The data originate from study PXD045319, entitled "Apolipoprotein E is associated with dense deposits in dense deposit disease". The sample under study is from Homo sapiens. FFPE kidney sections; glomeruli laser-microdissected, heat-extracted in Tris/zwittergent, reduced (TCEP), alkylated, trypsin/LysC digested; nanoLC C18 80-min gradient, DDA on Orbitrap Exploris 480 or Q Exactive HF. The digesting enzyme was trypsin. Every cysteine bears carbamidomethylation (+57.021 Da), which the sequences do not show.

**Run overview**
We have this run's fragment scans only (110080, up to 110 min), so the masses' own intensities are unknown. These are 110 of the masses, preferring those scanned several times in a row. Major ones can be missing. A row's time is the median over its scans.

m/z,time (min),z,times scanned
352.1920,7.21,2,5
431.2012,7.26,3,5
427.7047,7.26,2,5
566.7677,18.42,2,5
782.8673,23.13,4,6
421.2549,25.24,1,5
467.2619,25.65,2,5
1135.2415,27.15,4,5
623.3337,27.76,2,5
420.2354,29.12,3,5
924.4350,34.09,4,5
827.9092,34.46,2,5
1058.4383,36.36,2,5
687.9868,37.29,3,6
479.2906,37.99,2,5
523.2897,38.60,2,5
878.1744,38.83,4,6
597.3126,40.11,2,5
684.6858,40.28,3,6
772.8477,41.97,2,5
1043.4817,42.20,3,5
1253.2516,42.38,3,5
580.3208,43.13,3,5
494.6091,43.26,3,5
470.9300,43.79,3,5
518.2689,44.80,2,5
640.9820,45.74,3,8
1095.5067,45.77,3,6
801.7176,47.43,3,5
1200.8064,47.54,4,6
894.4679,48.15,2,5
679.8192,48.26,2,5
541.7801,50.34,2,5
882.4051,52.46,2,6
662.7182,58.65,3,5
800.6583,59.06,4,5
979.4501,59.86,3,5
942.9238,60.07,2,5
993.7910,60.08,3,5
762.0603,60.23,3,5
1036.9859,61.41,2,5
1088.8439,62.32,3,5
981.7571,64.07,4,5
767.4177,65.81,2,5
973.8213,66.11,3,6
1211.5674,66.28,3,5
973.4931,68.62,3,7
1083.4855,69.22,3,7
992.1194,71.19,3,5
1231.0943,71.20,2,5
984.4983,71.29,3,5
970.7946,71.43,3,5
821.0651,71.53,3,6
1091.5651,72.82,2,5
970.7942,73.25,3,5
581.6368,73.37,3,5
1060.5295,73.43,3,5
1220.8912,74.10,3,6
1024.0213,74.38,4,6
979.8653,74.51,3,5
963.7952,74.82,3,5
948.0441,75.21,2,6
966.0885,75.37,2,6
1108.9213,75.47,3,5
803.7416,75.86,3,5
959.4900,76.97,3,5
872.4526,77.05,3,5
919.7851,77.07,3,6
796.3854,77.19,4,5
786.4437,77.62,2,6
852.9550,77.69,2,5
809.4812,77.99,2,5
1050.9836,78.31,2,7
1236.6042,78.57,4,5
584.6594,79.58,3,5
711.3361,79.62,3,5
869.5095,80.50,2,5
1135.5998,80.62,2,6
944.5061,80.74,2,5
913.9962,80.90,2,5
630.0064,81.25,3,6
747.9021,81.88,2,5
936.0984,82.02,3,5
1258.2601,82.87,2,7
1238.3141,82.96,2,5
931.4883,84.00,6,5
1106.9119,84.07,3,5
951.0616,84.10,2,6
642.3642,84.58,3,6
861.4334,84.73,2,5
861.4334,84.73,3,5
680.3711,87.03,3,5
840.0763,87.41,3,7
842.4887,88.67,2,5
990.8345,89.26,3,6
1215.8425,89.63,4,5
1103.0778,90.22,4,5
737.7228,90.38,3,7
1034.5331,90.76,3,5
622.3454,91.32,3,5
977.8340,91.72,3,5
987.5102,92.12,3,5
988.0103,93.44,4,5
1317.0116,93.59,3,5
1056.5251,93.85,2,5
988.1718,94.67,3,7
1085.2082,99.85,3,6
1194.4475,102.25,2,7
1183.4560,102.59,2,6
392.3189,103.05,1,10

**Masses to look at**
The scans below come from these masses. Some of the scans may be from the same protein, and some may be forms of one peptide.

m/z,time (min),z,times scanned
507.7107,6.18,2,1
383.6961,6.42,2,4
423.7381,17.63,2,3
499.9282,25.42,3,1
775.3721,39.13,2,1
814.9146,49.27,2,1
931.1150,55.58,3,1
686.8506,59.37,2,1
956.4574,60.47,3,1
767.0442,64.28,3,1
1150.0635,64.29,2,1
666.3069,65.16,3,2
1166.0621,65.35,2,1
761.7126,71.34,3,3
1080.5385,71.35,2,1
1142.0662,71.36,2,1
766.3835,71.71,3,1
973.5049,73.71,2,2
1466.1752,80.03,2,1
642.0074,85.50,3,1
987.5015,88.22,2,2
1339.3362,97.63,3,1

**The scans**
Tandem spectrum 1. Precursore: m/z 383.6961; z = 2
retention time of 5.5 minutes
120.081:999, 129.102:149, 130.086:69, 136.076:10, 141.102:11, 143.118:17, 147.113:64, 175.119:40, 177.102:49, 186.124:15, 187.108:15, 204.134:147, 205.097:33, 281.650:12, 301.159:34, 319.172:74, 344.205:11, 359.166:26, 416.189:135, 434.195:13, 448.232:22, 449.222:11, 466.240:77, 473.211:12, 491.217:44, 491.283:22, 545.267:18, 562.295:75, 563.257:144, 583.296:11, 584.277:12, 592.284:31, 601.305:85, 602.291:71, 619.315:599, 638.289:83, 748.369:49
Candidates:
1. FGSRN(+0.98)GK 0.99
Assignments: 147.113 is y1 | 204.134 is y2 | 562.295 is y5 | 281.650 is y5^2+ | 619.315 is y6 | 205.097 is b2 | 448.232 is b4 | 563.257 is b5 | 129.102 is y1-H2O | 130.086 is y1-NH3 | 186.124 is y2-H2O | 187.108 is y2-NH3 | 545.267 is y5-NH3 | 601.305 is y6-H2O | 602.291 is y6-NH3 | 301.159 is y6-H2O^2+ | 177.102 is a2 | 359.166 is int. SRN(+0.98) | 416.189 is int. GSRN(+0.98) | 120.081 is Imm-F

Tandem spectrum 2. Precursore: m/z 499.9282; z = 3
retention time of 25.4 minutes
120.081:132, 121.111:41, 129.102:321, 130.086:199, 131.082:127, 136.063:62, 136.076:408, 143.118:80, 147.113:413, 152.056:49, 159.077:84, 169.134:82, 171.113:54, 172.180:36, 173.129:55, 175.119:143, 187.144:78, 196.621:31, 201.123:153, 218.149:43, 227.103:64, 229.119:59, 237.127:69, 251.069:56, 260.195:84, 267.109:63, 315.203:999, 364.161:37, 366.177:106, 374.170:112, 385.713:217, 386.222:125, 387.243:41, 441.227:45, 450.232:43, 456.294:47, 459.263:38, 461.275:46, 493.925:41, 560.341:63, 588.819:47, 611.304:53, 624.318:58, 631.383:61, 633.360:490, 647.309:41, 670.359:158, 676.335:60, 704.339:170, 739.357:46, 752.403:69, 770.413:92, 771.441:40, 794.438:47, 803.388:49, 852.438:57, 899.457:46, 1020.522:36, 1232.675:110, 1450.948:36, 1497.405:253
Candidates:
1. GTYRPEYAVNSIK 0.99
Assignments: 147.113 is y1 | 260.195 is y2 | 461.275 is y4 | 560.341 is y5 | 631.383 is y6 | 794.438 is y7 | 1020.522 is y9 | 588.819 is y10^2+ | 670.359 is y11^2+ | 159.077 is b2 | 704.339 is b6 | 676.335 is b12^2+ | 129.102 is y1-H2O | 130.086 is y1-NH3 | 131.082 is a2 | 493.925 is prec-H2O^3+ | 136.076 is Imm-Y

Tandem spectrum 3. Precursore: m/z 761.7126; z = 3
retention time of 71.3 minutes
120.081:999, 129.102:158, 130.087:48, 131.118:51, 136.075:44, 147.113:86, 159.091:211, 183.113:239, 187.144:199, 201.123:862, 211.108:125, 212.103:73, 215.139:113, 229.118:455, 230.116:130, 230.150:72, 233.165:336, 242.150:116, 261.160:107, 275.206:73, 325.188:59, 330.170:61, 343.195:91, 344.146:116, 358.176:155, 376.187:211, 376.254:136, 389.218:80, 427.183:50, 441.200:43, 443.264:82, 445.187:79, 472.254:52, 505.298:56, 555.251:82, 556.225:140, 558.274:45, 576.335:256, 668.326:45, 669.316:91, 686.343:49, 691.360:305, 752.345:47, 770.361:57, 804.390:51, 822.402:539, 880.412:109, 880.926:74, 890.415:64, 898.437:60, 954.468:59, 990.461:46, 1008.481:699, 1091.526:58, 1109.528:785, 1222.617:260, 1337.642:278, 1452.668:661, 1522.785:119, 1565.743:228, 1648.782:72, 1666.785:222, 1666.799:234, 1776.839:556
Candidates:
1. EVFIQTLDDLTWMDAETKK 0.99
Assignments: 147.113 is y1 | 275.206 is y2 | 376.254 is y3 | 505.298 is y4 | 576.335 is y5 | 691.360 is y6 | 822.402 is y7 | 1008.481 is y8 | 1109.528 is y9 | 1222.617 is y10 | 1337.642 is y11 | 1452.668 is y12 | 1565.743 is y13 | 1666.799 is y14 | 954.468 is y16^2+ | 229.118 is b2 | 376.187 is b3 | 129.102 is y1-H2O | 130.087 is y1-NH3 | 804.390 is y7-H2O | 990.461 is y8-H2O | 1091.526 is y9-H2O | 1648.782 is y14-H2O | 1776.839 is y15-H2O | 211.108 is b2-H2O | 358.176 is b3-H2O | 201.123 is a2 | 187.144 is int. TL-CO | 215.139 is int. TL | 230.150 is int. TK | 233.165 is int. FI-CO | 242.150 is int. IQ | 261.160 is int. FI | 325.188 is int. IQT-H2O | 343.195 is int. IQT | 344.146 is int. LDD | 389.218 is int. FIQ | 120.081 is Imm-F | 159.091 is Imm-W

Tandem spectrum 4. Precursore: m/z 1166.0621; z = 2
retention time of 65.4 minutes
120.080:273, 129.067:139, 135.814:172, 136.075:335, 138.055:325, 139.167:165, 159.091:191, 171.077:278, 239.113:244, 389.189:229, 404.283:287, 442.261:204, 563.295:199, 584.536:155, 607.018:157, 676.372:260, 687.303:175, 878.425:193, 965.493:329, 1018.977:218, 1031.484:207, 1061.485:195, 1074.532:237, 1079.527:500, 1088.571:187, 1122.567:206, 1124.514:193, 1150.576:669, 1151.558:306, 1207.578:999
Candidates:
1. HTGPGILSMANAGPNTNGSQFFI 0.90
Assignments: 239.113 is b2 | 563.295 is b6 | 676.372 is b7 | 965.493 is b10 | 1079.527 is b11 | 1150.576 is b12 | 1207.578 is b13 | 1122.567 is a12 | 129.067 is int. AG | 120.080 is Imm-F

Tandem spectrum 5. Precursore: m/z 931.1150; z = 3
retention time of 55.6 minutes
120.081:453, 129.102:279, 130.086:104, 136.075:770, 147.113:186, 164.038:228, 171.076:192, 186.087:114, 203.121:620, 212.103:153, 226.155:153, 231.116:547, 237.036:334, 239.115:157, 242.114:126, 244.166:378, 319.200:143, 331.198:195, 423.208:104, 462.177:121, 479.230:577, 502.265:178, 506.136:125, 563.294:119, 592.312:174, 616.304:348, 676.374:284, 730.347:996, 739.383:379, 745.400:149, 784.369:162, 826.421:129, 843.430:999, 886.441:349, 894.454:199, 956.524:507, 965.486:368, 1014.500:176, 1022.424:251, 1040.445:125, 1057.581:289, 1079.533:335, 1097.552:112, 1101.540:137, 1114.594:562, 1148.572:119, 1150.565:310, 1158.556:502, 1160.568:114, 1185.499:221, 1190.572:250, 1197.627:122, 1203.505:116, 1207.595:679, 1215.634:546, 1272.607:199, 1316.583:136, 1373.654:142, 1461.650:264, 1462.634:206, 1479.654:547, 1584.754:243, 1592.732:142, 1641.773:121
Compared with scan 4, this peptide measures about 460.21 Da heavier. Recurring here: that scan's b2, b6, b7, b10, b11, b12 and b13.
Candidates:
1. HTGPGILSMANAGPNTNGSQFFICTAK 0.99
Assignments: 147.113 is y1 | 319.200 is y3 | 479.230 is y4 | 592.312 is y5 | 739.383 is y6 | 886.441 is y7 | 1014.500 is y8 | 1101.540 is y9 | 1158.556 is y10 | 1272.607 is y11 | 1373.654 is y12 | 1584.754 is y14 | 1641.773 is y15 | 239.115 is b2 | 563.294 is b6 | 676.374 is b7 | 894.454 is b9 | 965.486 is b10 | 1079.533 is b11 | 1150.565 is b12 | 1207.595 is b13 | 129.102 is y1-H2O | 130.086 is y1-NH3 | 231.116 is y4-H2O^2+ | 784.369 is y14-NH3^2+ | 745.400 is b8-H2O | 1190.572 is b13-NH3 | 186.087 is int. AN | 212.103 is int. PN | 120.081 is Imm-F

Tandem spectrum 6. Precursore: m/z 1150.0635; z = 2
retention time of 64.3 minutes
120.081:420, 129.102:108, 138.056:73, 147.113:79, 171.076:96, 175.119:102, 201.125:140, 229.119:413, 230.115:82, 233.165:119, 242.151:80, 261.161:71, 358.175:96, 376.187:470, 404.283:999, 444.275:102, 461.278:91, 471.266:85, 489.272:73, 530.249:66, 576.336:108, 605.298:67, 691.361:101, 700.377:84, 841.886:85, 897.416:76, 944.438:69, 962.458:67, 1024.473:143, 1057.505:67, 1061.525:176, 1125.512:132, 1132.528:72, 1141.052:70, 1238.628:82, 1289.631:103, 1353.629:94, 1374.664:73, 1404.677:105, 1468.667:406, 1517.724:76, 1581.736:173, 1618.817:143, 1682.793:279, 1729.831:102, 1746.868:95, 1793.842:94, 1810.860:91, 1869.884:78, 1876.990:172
Against scan 3, the neutral mass is about 16.00 Da heavier. Recurring here: that scan's b2, b3, y1, y5 and y6. Moved by the same mass: scan 3's y8 to 1024.473, y9 to 1125.512, y10 to 1238.628, y11 to 1353.629, y12 to 1468.667.
Candidates:
1. EVFIQTLDDLTWM(+15.99)DAETKK 0.99
Assignments: 147.113 is y1 | 576.336 is y5 | 691.361 is y6 | 1024.473 is y8 | 1125.512 is y9 | 1238.628 is y10 | 1353.629 is y11 | 1468.667 is y12 | 1581.736 is y13 | 1682.793 is y14 | 841.886 is y14^2+ | 1810.860 is y15 | 962.458 is y16^2+ | 229.119 is b2 | 376.187 is b3 | 489.272 is b4 | 1061.525 is b9 | 129.102 is y1-H2O | 1289.631 is y11-CH4SO | 1793.842 is y15-NH3 | 897.416 is y15-NH3^2+ | 358.175 is b3-H2O | 471.266 is b4-H2O | 700.377 is b6-H2O | 201.125 is a2 | 461.278 is a4 | 1141.052 is prec-H2O^2+ | 230.115 is int. QT | 233.165 is int. FI-CO | 242.151 is int. IQ | 261.161 is int. FI | 120.081 is Imm-F

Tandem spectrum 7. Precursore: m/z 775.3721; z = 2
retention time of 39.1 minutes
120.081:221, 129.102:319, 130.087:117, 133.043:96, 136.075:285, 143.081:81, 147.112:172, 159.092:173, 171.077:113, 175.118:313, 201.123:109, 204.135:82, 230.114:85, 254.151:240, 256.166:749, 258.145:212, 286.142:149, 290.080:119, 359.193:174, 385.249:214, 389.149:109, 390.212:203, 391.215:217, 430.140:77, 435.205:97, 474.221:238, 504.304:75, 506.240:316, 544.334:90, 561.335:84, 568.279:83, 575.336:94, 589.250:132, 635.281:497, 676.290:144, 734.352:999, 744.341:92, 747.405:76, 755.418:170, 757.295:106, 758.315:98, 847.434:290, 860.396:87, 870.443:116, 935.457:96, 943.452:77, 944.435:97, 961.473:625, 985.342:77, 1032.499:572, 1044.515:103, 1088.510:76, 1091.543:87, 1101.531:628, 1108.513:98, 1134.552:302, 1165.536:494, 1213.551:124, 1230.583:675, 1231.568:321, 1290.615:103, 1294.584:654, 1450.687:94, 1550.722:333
Candidates:
1. VK(+27.99)EGM(+15.99)NIVEAMER 0.90
Assignments: 175.118 is y1 | 435.205 is y3 | 506.240 is y4 | 635.281 is y5 | 734.352 is y6 | 847.434 is y7 | 961.473 is y8 | 1108.513 is y9 | 1165.536 is y10 | 1294.584 is y11 | 1450.687 is y12 | 256.166 is b2 | 1044.515 is b9 | 1101.531 is y10-CH4SO | 1230.583 is y11-CH4SO

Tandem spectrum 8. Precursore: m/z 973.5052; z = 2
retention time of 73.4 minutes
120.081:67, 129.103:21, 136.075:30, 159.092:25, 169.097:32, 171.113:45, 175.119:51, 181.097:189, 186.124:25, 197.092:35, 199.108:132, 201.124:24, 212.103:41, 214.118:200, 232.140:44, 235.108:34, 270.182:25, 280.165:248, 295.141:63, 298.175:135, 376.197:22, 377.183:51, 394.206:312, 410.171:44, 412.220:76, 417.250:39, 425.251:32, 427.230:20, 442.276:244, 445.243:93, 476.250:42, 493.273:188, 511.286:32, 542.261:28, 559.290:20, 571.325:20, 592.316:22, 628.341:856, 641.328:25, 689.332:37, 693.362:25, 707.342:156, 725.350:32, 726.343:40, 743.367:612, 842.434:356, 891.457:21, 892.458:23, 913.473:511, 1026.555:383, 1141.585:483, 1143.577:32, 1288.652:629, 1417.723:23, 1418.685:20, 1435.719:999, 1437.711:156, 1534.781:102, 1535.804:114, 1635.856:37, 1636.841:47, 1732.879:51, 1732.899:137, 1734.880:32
Candidates:
1. VNPTVFFDIAVDGEPLGR 0.99
Assignments: 175.119 is y1 | 232.140 is y2 | 442.276 is y4 | 571.325 is y5 | 628.341 is y6 | 743.367 is y7 | 842.434 is y8 | 913.473 is y9 | 1026.555 is y10 | 1141.585 is y11 | 1288.652 is y12 | 1435.719 is y13 | 1534.781 is y14 | 1732.899 is y16 | 214.118 is b2 | 412.220 is b4 | 511.286 is b5 | 425.251 is y4-NH3 | 725.350 is y7-H2O | 726.343 is y7-NH3 | 1418.685 is y13-NH3 | 197.092 is b2-NH3 | 394.206 is b4-H2O | 493.273 is b5-H2O | 641.328 is b6-NH3 | 186.124 is a2 | 171.113 is int. AV | 181.097 is int. PT-H2O | 199.108 is int. PT | 201.124 is int. TV | 212.103 is int. NP | 280.165 is int. PTV-H2O | 298.175 is int. PTV | 410.171 is int. FFD | 445.243 is int. PTVF | 592.316 is int. PTVFF | 707.342 is int. PTVFFD | 120.081 is Imm-F

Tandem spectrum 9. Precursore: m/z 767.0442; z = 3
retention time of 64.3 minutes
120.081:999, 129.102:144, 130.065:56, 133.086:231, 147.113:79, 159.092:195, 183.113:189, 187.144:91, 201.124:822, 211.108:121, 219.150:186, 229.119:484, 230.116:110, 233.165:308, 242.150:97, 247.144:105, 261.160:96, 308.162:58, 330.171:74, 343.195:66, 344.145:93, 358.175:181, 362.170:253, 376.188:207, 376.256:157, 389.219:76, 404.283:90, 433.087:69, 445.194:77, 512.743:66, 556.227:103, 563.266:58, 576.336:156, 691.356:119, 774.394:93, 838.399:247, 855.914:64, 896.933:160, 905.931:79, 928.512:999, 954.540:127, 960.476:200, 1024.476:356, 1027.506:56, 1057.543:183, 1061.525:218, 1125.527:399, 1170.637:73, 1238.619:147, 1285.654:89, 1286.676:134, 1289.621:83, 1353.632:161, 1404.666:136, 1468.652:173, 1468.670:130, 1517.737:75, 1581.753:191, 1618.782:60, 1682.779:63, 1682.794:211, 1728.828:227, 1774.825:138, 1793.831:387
Same neutral mass as scan 6, at another charge and at about the same time. The peaks in common include that scan's y6, y8, y9, y10, y11, y12, y13 and y14.
Candidates:
1. EVFIQTLDDLTWM(+15.99)DAETKK 0.99
Assignments: 147.113 is y1 | 376.256 is y3 | 576.336 is y5 | 691.356 is y6 | 838.399 is y7 | 1024.476 is y8 | 512.743 is y8^2+ | 1125.527 is y9 | 563.266 is y9^2+ | 1238.619 is y10 | 1353.632 is y11 | 1468.670 is y12 | 1581.753 is y13 | 1682.794 is y14 | 905.931 is y15^2+ | 229.119 is b2 | 376.188 is b3 | 1061.525 is b9 | 129.102 is y1-H2O | 960.476 is y8-CH4SO | 1404.666 is y12-CH4SO | 1793.831 is y15-NH3 | 896.933 is y15-H2O^2+ | 211.108 is b2-H2O | 358.175 is b3-H2O | 201.124 is a2 | 219.150 is int. VF-CO | 233.165 is int. FI-CO | 242.150 is int. IQ | 247.144 is int. VF | 261.160 is int. FI | 343.195 is int. IQT | 344.145 is int. LDD | 389.219 is int. FIQ | 445.194 is int. TLDD | 120.081 is Imm-F | 159.092 is Imm-W

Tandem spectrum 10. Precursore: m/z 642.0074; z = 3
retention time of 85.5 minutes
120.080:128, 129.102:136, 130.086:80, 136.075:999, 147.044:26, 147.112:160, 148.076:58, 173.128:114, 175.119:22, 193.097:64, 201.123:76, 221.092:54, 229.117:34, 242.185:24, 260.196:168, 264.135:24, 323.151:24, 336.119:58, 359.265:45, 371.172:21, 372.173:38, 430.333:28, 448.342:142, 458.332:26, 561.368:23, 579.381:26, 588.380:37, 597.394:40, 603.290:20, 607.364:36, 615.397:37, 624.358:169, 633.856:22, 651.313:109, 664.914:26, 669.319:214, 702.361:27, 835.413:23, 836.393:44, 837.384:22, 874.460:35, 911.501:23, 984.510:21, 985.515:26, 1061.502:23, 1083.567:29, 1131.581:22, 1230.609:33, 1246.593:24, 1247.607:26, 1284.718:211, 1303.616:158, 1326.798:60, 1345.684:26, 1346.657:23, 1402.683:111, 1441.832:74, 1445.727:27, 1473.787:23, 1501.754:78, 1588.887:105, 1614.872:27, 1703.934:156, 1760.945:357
Candidates:
1. YGN(+0.98)FDILRDELEVVLK 0.99
Assignments: 147.112 is y1 | 260.196 is y2 | 359.265 is y3 | 458.332 is y4 | 607.364 is y10^2+ | 1326.798 is y11 | 1441.832 is y12 | 1588.887 is y13 | 1703.934 is y14 | 1760.945 is y15 | 221.092 is b2 | 336.119 is b3 | 669.319 is b11^2+ | 129.102 is y1-H2O | 130.086 is y1-NH3 | 242.185 is y2-H2O | 193.097 is a2 | 201.123 is int. DI-CO | 229.117 is int. DI | 372.173 is int. ELE | 120.080 is Imm-F | 136.075 is Imm-Y

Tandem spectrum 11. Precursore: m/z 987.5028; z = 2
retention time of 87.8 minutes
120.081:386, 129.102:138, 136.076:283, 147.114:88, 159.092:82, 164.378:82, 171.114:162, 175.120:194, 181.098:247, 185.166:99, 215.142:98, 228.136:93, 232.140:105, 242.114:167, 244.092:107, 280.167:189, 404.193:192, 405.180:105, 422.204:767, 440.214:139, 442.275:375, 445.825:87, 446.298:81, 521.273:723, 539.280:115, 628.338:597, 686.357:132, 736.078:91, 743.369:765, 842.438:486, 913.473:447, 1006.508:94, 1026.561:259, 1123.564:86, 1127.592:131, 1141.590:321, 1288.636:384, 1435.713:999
Against scan 8, the neutral mass is about 28.00 Da heavier. The peaks in common include that scan's y6, y7, y8, y9, y10, y11, y12 and y13. Moved by the same mass: scan 8's b2 to 242.114, b4 to 440.214, b5 to 539.280.
Candidates:
1. (+27.99)-VNPTVFFDIAVDGEPLGR 0.90
Assignments: 175.120 is y1 | 232.140 is y2 | 442.275 is y4 | 628.338 is y6 | 743.369 is y7 | 842.438 is y8 | 913.473 is y9 | 1026.561 is y10 | 1141.590 is y11 | 1288.636 is y12 | 1435.713 is y13 | 242.114 is b2 | 440.214 is b4 | 539.280 is b5 | 686.357 is b6 | 1123.564 is y11-H2O | 422.204 is b4-H2O | 521.273 is b5-H2O | 171.114 is int. AV | 120.081 is Imm-F

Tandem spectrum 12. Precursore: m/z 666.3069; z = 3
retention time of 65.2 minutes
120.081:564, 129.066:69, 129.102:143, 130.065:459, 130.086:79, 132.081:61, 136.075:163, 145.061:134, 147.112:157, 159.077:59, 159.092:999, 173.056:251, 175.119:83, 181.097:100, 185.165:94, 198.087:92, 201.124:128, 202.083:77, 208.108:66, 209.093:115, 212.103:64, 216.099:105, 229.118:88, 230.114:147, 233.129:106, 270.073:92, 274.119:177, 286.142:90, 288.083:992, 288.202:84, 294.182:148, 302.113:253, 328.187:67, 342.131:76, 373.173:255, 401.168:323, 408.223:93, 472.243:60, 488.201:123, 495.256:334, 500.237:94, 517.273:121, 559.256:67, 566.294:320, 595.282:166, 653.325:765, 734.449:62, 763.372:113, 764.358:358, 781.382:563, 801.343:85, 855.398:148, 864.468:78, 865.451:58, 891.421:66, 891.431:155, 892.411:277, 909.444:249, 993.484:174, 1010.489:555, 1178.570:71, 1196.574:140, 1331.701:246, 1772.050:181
Candidates:
1. DGDLVDWWTQQSASNFK 0.99
Assignments: 147.112 is y1 | 294.182 is y2 | 408.223 is y3 | 495.256 is y4 | 566.294 is y5 | 653.325 is y6 | 781.382 is y7 | 909.444 is y8 | 1010.489 is y9 | 1196.574 is y10 | 173.056 is b2 | 288.083 is b3 | 401.168 is b4 | 500.237 is b5 | 801.343 is b7 | 129.102 is y1-H2O | 130.086 is y1-NH3 | 763.372 is y7-H2O | 764.358 is y7-NH3 | 891.431 is y8-H2O | 892.411 is y8-NH3 | 1178.570 is y10-H2O | 270.073 is b3-H2O | 145.061 is a2 | 373.173 is a4 | 472.243 is a5 | 159.077 is int. SA | 198.087 is int. QS-H2O | 201.124 is int. DL-CO | 202.083 is int. SN | 212.103 is int. TQ-H2O | 216.099 is int. QS | 229.118 is int. DL | 230.114 is int. TQ | 274.119 is int. DW-CO | 286.142 is int. GDL | 302.113 is int. DW | 328.187 is int. DLV | 120.081 is Imm-F | 159.092 is Imm-W

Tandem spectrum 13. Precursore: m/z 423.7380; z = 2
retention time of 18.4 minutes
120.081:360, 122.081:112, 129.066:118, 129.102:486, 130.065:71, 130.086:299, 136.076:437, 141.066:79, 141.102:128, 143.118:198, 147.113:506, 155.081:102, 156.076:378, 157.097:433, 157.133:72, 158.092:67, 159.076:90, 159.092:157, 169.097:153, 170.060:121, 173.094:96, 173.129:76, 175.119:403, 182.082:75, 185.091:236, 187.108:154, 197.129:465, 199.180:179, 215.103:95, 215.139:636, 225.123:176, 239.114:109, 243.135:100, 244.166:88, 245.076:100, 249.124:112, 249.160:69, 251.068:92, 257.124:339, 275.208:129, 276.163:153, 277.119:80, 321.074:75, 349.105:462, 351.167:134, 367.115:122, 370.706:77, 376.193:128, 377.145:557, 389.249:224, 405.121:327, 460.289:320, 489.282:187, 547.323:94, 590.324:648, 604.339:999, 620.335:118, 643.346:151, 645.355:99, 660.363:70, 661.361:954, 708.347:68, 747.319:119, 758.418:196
Candidates:
1. EIGSALTR 0.99
Assignments: 175.119 is y1 | 276.163 is y2 | 389.249 is y3 | 460.289 is y4 | 547.323 is y5 | 604.339 is y6 | 243.135 is b2 | 158.092 is y1-NH3 | 225.123 is b2-H2O | 215.139 is a2

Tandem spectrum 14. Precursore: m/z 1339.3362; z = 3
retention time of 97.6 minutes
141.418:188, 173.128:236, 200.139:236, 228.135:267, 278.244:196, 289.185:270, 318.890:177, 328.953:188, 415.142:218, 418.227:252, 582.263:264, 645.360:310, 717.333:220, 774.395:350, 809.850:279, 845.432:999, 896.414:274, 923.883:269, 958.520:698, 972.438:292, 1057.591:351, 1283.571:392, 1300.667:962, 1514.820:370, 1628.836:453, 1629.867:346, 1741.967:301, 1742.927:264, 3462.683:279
Candidates:
1. NLPGGQQNSSWNFSEDTVISILNTINEVIAENLEAAK 0.90
Assignments: 289.185 is y3 | 418.227 is y4 | 645.360 is y6 | 774.395 is y7 | 845.432 is y8 | 958.520 is y9 | 1057.591 is y10 | 1300.667 is y12 | 1514.820 is y14 | 1628.836 is y15 | 228.135 is b2 | 896.414 is b9 | 1283.571 is b12 | 200.139 is a2 | 582.263 is int. PGGQQN

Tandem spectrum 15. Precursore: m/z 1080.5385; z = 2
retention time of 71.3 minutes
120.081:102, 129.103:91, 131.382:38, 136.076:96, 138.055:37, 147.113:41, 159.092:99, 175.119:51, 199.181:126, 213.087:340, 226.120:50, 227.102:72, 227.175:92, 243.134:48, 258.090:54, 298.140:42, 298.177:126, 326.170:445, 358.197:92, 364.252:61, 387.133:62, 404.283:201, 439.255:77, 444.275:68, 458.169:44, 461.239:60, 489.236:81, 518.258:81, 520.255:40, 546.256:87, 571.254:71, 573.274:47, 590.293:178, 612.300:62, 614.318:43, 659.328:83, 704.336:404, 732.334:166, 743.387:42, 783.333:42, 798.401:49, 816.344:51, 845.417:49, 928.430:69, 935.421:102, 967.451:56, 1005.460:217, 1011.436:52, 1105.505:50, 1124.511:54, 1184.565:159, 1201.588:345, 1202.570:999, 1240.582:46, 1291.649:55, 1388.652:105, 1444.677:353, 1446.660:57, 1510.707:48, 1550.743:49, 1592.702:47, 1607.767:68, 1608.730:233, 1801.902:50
Candidates: none found

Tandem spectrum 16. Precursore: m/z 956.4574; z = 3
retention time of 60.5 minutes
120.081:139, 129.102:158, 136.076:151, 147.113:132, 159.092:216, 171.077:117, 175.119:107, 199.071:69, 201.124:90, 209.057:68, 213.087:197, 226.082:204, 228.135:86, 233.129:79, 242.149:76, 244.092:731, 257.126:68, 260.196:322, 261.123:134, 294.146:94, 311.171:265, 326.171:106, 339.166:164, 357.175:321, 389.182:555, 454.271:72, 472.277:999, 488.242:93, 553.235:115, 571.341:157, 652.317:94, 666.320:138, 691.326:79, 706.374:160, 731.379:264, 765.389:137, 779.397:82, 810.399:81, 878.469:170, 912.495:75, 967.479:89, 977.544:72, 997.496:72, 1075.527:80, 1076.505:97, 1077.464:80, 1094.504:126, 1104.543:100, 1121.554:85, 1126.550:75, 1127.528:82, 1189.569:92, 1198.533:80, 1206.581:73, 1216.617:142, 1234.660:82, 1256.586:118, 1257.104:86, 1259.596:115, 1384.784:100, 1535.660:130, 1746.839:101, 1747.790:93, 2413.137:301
Candidates:
1. ENIVSEQAHILVDCGEDNLCVPDLK 0.90
Assignments: 147.113 is y1 | 260.196 is y2 | 472.277 is y4 | 571.341 is y5 | 731.379 is y6 | 1259.596 is y11 | 1746.839 is y15 | 1206.581 is y21^2+ | 244.092 is b2 | 357.175 is b3 | 1121.554 is b10 | 1234.660 is b11 | 1198.533 is b21^2+ | 129.102 is y1-H2O | 454.271 is y4-H2O | 226.082 is b2-H2O | 339.166 is b3-H2O | 1104.543 is b10-NH3 | 1216.617 is b11-H2O | 213.087 is int. PD | 228.135 is int. NI | 326.171 is int. PDL

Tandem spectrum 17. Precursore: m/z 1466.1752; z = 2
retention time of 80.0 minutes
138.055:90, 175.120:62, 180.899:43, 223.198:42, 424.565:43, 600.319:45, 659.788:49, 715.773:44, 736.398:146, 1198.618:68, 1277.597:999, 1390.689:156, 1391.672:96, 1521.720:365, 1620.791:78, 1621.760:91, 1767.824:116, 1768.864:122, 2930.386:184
Candidates:
1. NEGEGAYEAELFVMIPEEADYVGIER picked at isotope +1 0.60
Assignments: 175.120 is y1 | 736.398 is y6 | 1277.597 is y11 | 1390.689 is y12 | 1521.720 is y13 | 1620.791 is y14

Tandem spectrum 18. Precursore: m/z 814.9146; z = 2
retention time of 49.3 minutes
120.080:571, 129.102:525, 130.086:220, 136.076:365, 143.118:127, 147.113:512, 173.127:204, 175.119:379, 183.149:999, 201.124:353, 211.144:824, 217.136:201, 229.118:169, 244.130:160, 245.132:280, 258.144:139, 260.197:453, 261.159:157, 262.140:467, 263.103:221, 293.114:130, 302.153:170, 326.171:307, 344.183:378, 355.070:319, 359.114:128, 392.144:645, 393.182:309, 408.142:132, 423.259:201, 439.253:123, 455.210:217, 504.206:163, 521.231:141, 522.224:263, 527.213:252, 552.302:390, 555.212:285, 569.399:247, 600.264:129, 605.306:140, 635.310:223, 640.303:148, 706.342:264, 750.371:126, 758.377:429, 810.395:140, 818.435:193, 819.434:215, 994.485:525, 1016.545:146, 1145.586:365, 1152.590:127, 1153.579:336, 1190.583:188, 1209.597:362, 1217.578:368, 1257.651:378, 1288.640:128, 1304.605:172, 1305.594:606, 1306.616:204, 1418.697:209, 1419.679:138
Candidates:
1. LPIDENQLALEMN(+0.98)K 0.98
Assignments: 147.113 is y1 | 262.140 is y2 | 393.182 is y3 | 522.224 is y4 | 635.310 is y5 | 706.342 is y6 | 819.434 is y7 | 1190.583 is y10 | 1305.594 is y11 | 1418.697 is y12 | 758.377 is y13^2+ | 211.144 is b2 | 439.253 is b4 | 810.395 is b7 | 129.102 is y1-H2O | 130.086 is y1-NH3 | 244.130 is y2-H2O | 504.206 is y4-H2O | 183.149 is a2 | 326.171 is int. PID

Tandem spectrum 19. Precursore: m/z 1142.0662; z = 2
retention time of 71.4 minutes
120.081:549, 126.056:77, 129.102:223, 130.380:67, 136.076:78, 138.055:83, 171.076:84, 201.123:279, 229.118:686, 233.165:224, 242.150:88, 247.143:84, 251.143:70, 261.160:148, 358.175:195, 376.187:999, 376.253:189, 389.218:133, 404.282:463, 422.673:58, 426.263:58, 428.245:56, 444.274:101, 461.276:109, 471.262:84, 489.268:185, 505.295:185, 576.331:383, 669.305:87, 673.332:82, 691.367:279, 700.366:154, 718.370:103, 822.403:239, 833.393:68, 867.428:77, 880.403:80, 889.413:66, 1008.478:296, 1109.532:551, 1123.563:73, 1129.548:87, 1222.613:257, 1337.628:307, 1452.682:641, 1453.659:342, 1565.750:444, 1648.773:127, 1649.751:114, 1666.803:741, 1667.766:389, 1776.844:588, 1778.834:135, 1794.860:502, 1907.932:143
The same neutral mass as scan 3, at another charge and at about the same time. The peaks in common include scan 3's y7, y8, y9, y10, y11, y12, y13 and y14.
Candidates:
1. EVFIQTLDDLTWMDAETKK 0.99
Assignments: 376.253 is y3 | 505.295 is y4 | 576.331 is y5 | 691.367 is y6 | 822.403 is y7 | 1008.478 is y8 | 1109.532 is y9 | 1222.613 is y10 | 1337.628 is y11 | 1452.682 is y12 | 1565.750 is y13 | 1666.803 is y14 | 1794.860 is y15 | 1907.932 is y16 | 229.118 is b2 | 376.187 is b3 | 489.268 is b4 | 718.370 is b6 | 1778.834 is b15 | 129.102 is y1-H2O | 1648.773 is y14-H2O | 1649.751 is y14-NH3 | 1776.844 is y15-H2O | 889.413 is y15-NH3^2+ | 358.175 is b3-H2O | 471.262 is b4-H2O | 700.366 is b6-H2O | 201.123 is a2 | 461.276 is a4 | 233.165 is int. FI-CO | 242.150 is int. IQ | 247.143 is int. VF | 261.160 is int. FI | 389.218 is int. FIQ | 120.081 is Imm-F

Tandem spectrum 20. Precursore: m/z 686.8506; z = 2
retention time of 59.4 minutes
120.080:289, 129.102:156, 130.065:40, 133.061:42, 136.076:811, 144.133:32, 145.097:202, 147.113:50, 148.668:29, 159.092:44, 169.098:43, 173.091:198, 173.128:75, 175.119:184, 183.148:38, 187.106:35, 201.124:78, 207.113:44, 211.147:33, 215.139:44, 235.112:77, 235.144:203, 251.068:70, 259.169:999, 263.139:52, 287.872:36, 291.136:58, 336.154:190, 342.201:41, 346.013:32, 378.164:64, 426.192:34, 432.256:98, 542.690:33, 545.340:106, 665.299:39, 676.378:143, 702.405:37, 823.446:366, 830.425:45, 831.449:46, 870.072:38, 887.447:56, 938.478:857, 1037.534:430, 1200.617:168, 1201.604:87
Candidates:
1. TAYVDFMISVAR 0.99
Assignments: 175.119 is y1 | 432.256 is y4 | 545.340 is y5 | 676.378 is y6 | 823.446 is y7 | 938.478 is y8 | 1037.534 is y9 | 1200.617 is y10 | 173.091 is b2 | 336.154 is b3 | 145.097 is a2 | 169.098 is int. SV-H2O | 173.128 is int. IS-CO | 187.106 is int. SV | 201.124 is int. IS | 235.144 is int. YV-CO | 263.139 is int. YV | 378.164 is int. YVD | 120.080 is Imm-F | 136.076 is Imm-Y

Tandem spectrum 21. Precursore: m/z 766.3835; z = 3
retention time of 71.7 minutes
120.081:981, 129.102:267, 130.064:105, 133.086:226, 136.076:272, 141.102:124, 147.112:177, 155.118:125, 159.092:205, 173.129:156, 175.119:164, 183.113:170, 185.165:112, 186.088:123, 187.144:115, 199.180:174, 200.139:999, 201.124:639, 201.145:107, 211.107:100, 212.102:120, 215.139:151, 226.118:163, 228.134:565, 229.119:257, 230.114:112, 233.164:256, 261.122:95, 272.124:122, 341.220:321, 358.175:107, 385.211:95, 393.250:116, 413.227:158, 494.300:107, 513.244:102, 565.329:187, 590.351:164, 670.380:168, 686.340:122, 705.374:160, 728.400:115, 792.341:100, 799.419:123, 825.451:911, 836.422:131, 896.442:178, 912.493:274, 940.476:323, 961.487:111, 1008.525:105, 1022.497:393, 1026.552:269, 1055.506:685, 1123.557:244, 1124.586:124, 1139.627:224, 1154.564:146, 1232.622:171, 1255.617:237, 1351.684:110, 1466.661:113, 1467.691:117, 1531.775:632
Relative to scan 19, this peptide measures about 14.01 Da heavier. The peaks in common include scan 19's b2. Shifted by that mass: scan 19's y5 to 590.351, y6 to 705.374, y7 to 836.422, y8 to 1022.497, y9 to 1123.557.
Candidates:
1. EVFIQTLDDLTWMDAETK(+14.02)K 0.70
2. EVFIQTLDDLTWMDAE(+14.02)TKK 0.20
Positional isomers that this scan does not fully resolve.
Assignments (first sequence): 147.112 is y1 | 590.351 is y5 | 705.374 is y6 | 836.422 is y7 | 1022.497 is y8 | 1123.557 is y9 | 1466.661 is y12 | 961.487 is y16^2+ | 229.119 is b2 | 129.102 is y1-H2O | 896.442 is y15-NH3^2+ | 211.107 is b2-H2O | 358.175 is b3-H2O | 201.124 is a2 | 120.081 is Imm-F | 159.092 is Imm-W

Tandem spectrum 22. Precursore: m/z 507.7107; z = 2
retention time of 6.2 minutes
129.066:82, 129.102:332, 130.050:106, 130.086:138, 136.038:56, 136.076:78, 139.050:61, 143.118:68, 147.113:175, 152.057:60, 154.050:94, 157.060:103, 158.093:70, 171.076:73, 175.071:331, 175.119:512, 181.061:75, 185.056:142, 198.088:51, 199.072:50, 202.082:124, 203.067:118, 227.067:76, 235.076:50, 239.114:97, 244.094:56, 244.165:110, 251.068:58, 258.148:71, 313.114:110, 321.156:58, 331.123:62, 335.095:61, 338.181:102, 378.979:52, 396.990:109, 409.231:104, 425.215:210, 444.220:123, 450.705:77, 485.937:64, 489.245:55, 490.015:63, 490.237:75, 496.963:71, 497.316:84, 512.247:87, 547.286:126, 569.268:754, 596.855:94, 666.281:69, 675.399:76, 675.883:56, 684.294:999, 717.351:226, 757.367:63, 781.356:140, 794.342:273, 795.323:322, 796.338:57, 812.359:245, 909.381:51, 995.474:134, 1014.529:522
Candidates:
1. DSQDGSSYR 0.99
Assignments: 175.119 is y1 | 338.181 is y2 | 425.215 is y3 | 512.247 is y4 | 569.268 is y5 | 684.294 is y6 | 812.359 is y7 | 203.067 is b2 | 331.123 is b3 | 158.093 is y1-NH3 | 321.156 is y2-NH3 | 666.281 is y6-H2O | 794.342 is y7-H2O | 795.323 is y7-NH3 | 185.056 is b2-H2O | 313.114 is b3-H2O | 175.071 is a2 | 244.094 is int. QD | 136.076 is Imm-Y

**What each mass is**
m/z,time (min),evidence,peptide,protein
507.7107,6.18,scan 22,DSQDGSSYR,LASP1
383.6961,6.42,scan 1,FGSRN(+0.98)GK,PPIA
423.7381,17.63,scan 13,EIGSALTR,MTSS1
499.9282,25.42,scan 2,GTYRPEYAVNSIK,MME
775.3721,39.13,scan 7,VK(+27.99)EGM(+15.99)NIVEAMER,PPIA
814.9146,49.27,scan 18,LPIDENQLALEMN(+0.98)K,MME
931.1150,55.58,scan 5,HTGPGILSMANAGPNTNGSQFFICTAK,PPIA
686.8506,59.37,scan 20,TAYVDFMISVAR,MME
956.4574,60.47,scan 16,ENIVSEQAHILVDCGEDNLCVPDLK,ITGA8
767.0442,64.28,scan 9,EVFIQTLDDLTWM(+15.99)DAETKK,MME
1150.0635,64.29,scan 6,EVFIQTLDDLTWM(+15.99)DAETKK,MME
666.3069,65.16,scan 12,DGDLVDWWTQQSASNFK,MME
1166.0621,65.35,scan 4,HTGPGILSMANAGPNTNGSQFFI,PPIA
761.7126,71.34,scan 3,EVFIQTLDDLTWMDAETKK,MME
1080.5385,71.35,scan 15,unassigned,-
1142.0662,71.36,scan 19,EVFIQTLDDLTWMDAETKK,MME
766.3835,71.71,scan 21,EVFIQTLDDLTWMDAETK(+14.02)K (site uncertain),MME
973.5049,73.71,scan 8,VNPTVFFDIAVDGEPLGR,PPIA
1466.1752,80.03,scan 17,NEGEGAYEAELFVMIPEEADYVGIER picked at isotope +1 (uncertain),"ITGA8, if the peptide is right"
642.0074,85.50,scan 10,YGN(+0.98)FDILRDELEVVLK,MME
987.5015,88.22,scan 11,(+27.99)-VNPTVFFDIAVDGEPLGR,PPIA
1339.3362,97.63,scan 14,NLPGGQQNSSWNFSEDTVISILNTINEVIAENLEAAK,CTNND1

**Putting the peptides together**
- Scans 1, 4, 5, 7, 8 and 11: 5 peptides of Peptidyl-prolyl cis-trans isomerase A (PPIA, P62937). These scans cover residues 2-19, 92-118 and 132-151 of its 165 residues.
- Scans 2, 3, 6, 9, 10, 12, 18, 19, 20 and 21: 6 peptides of Neprilysin (MME, P08473). These scans cover residues 104-119, 243-254, 262-275, 449-467, 600-616 and 696-708 of its 750 residues.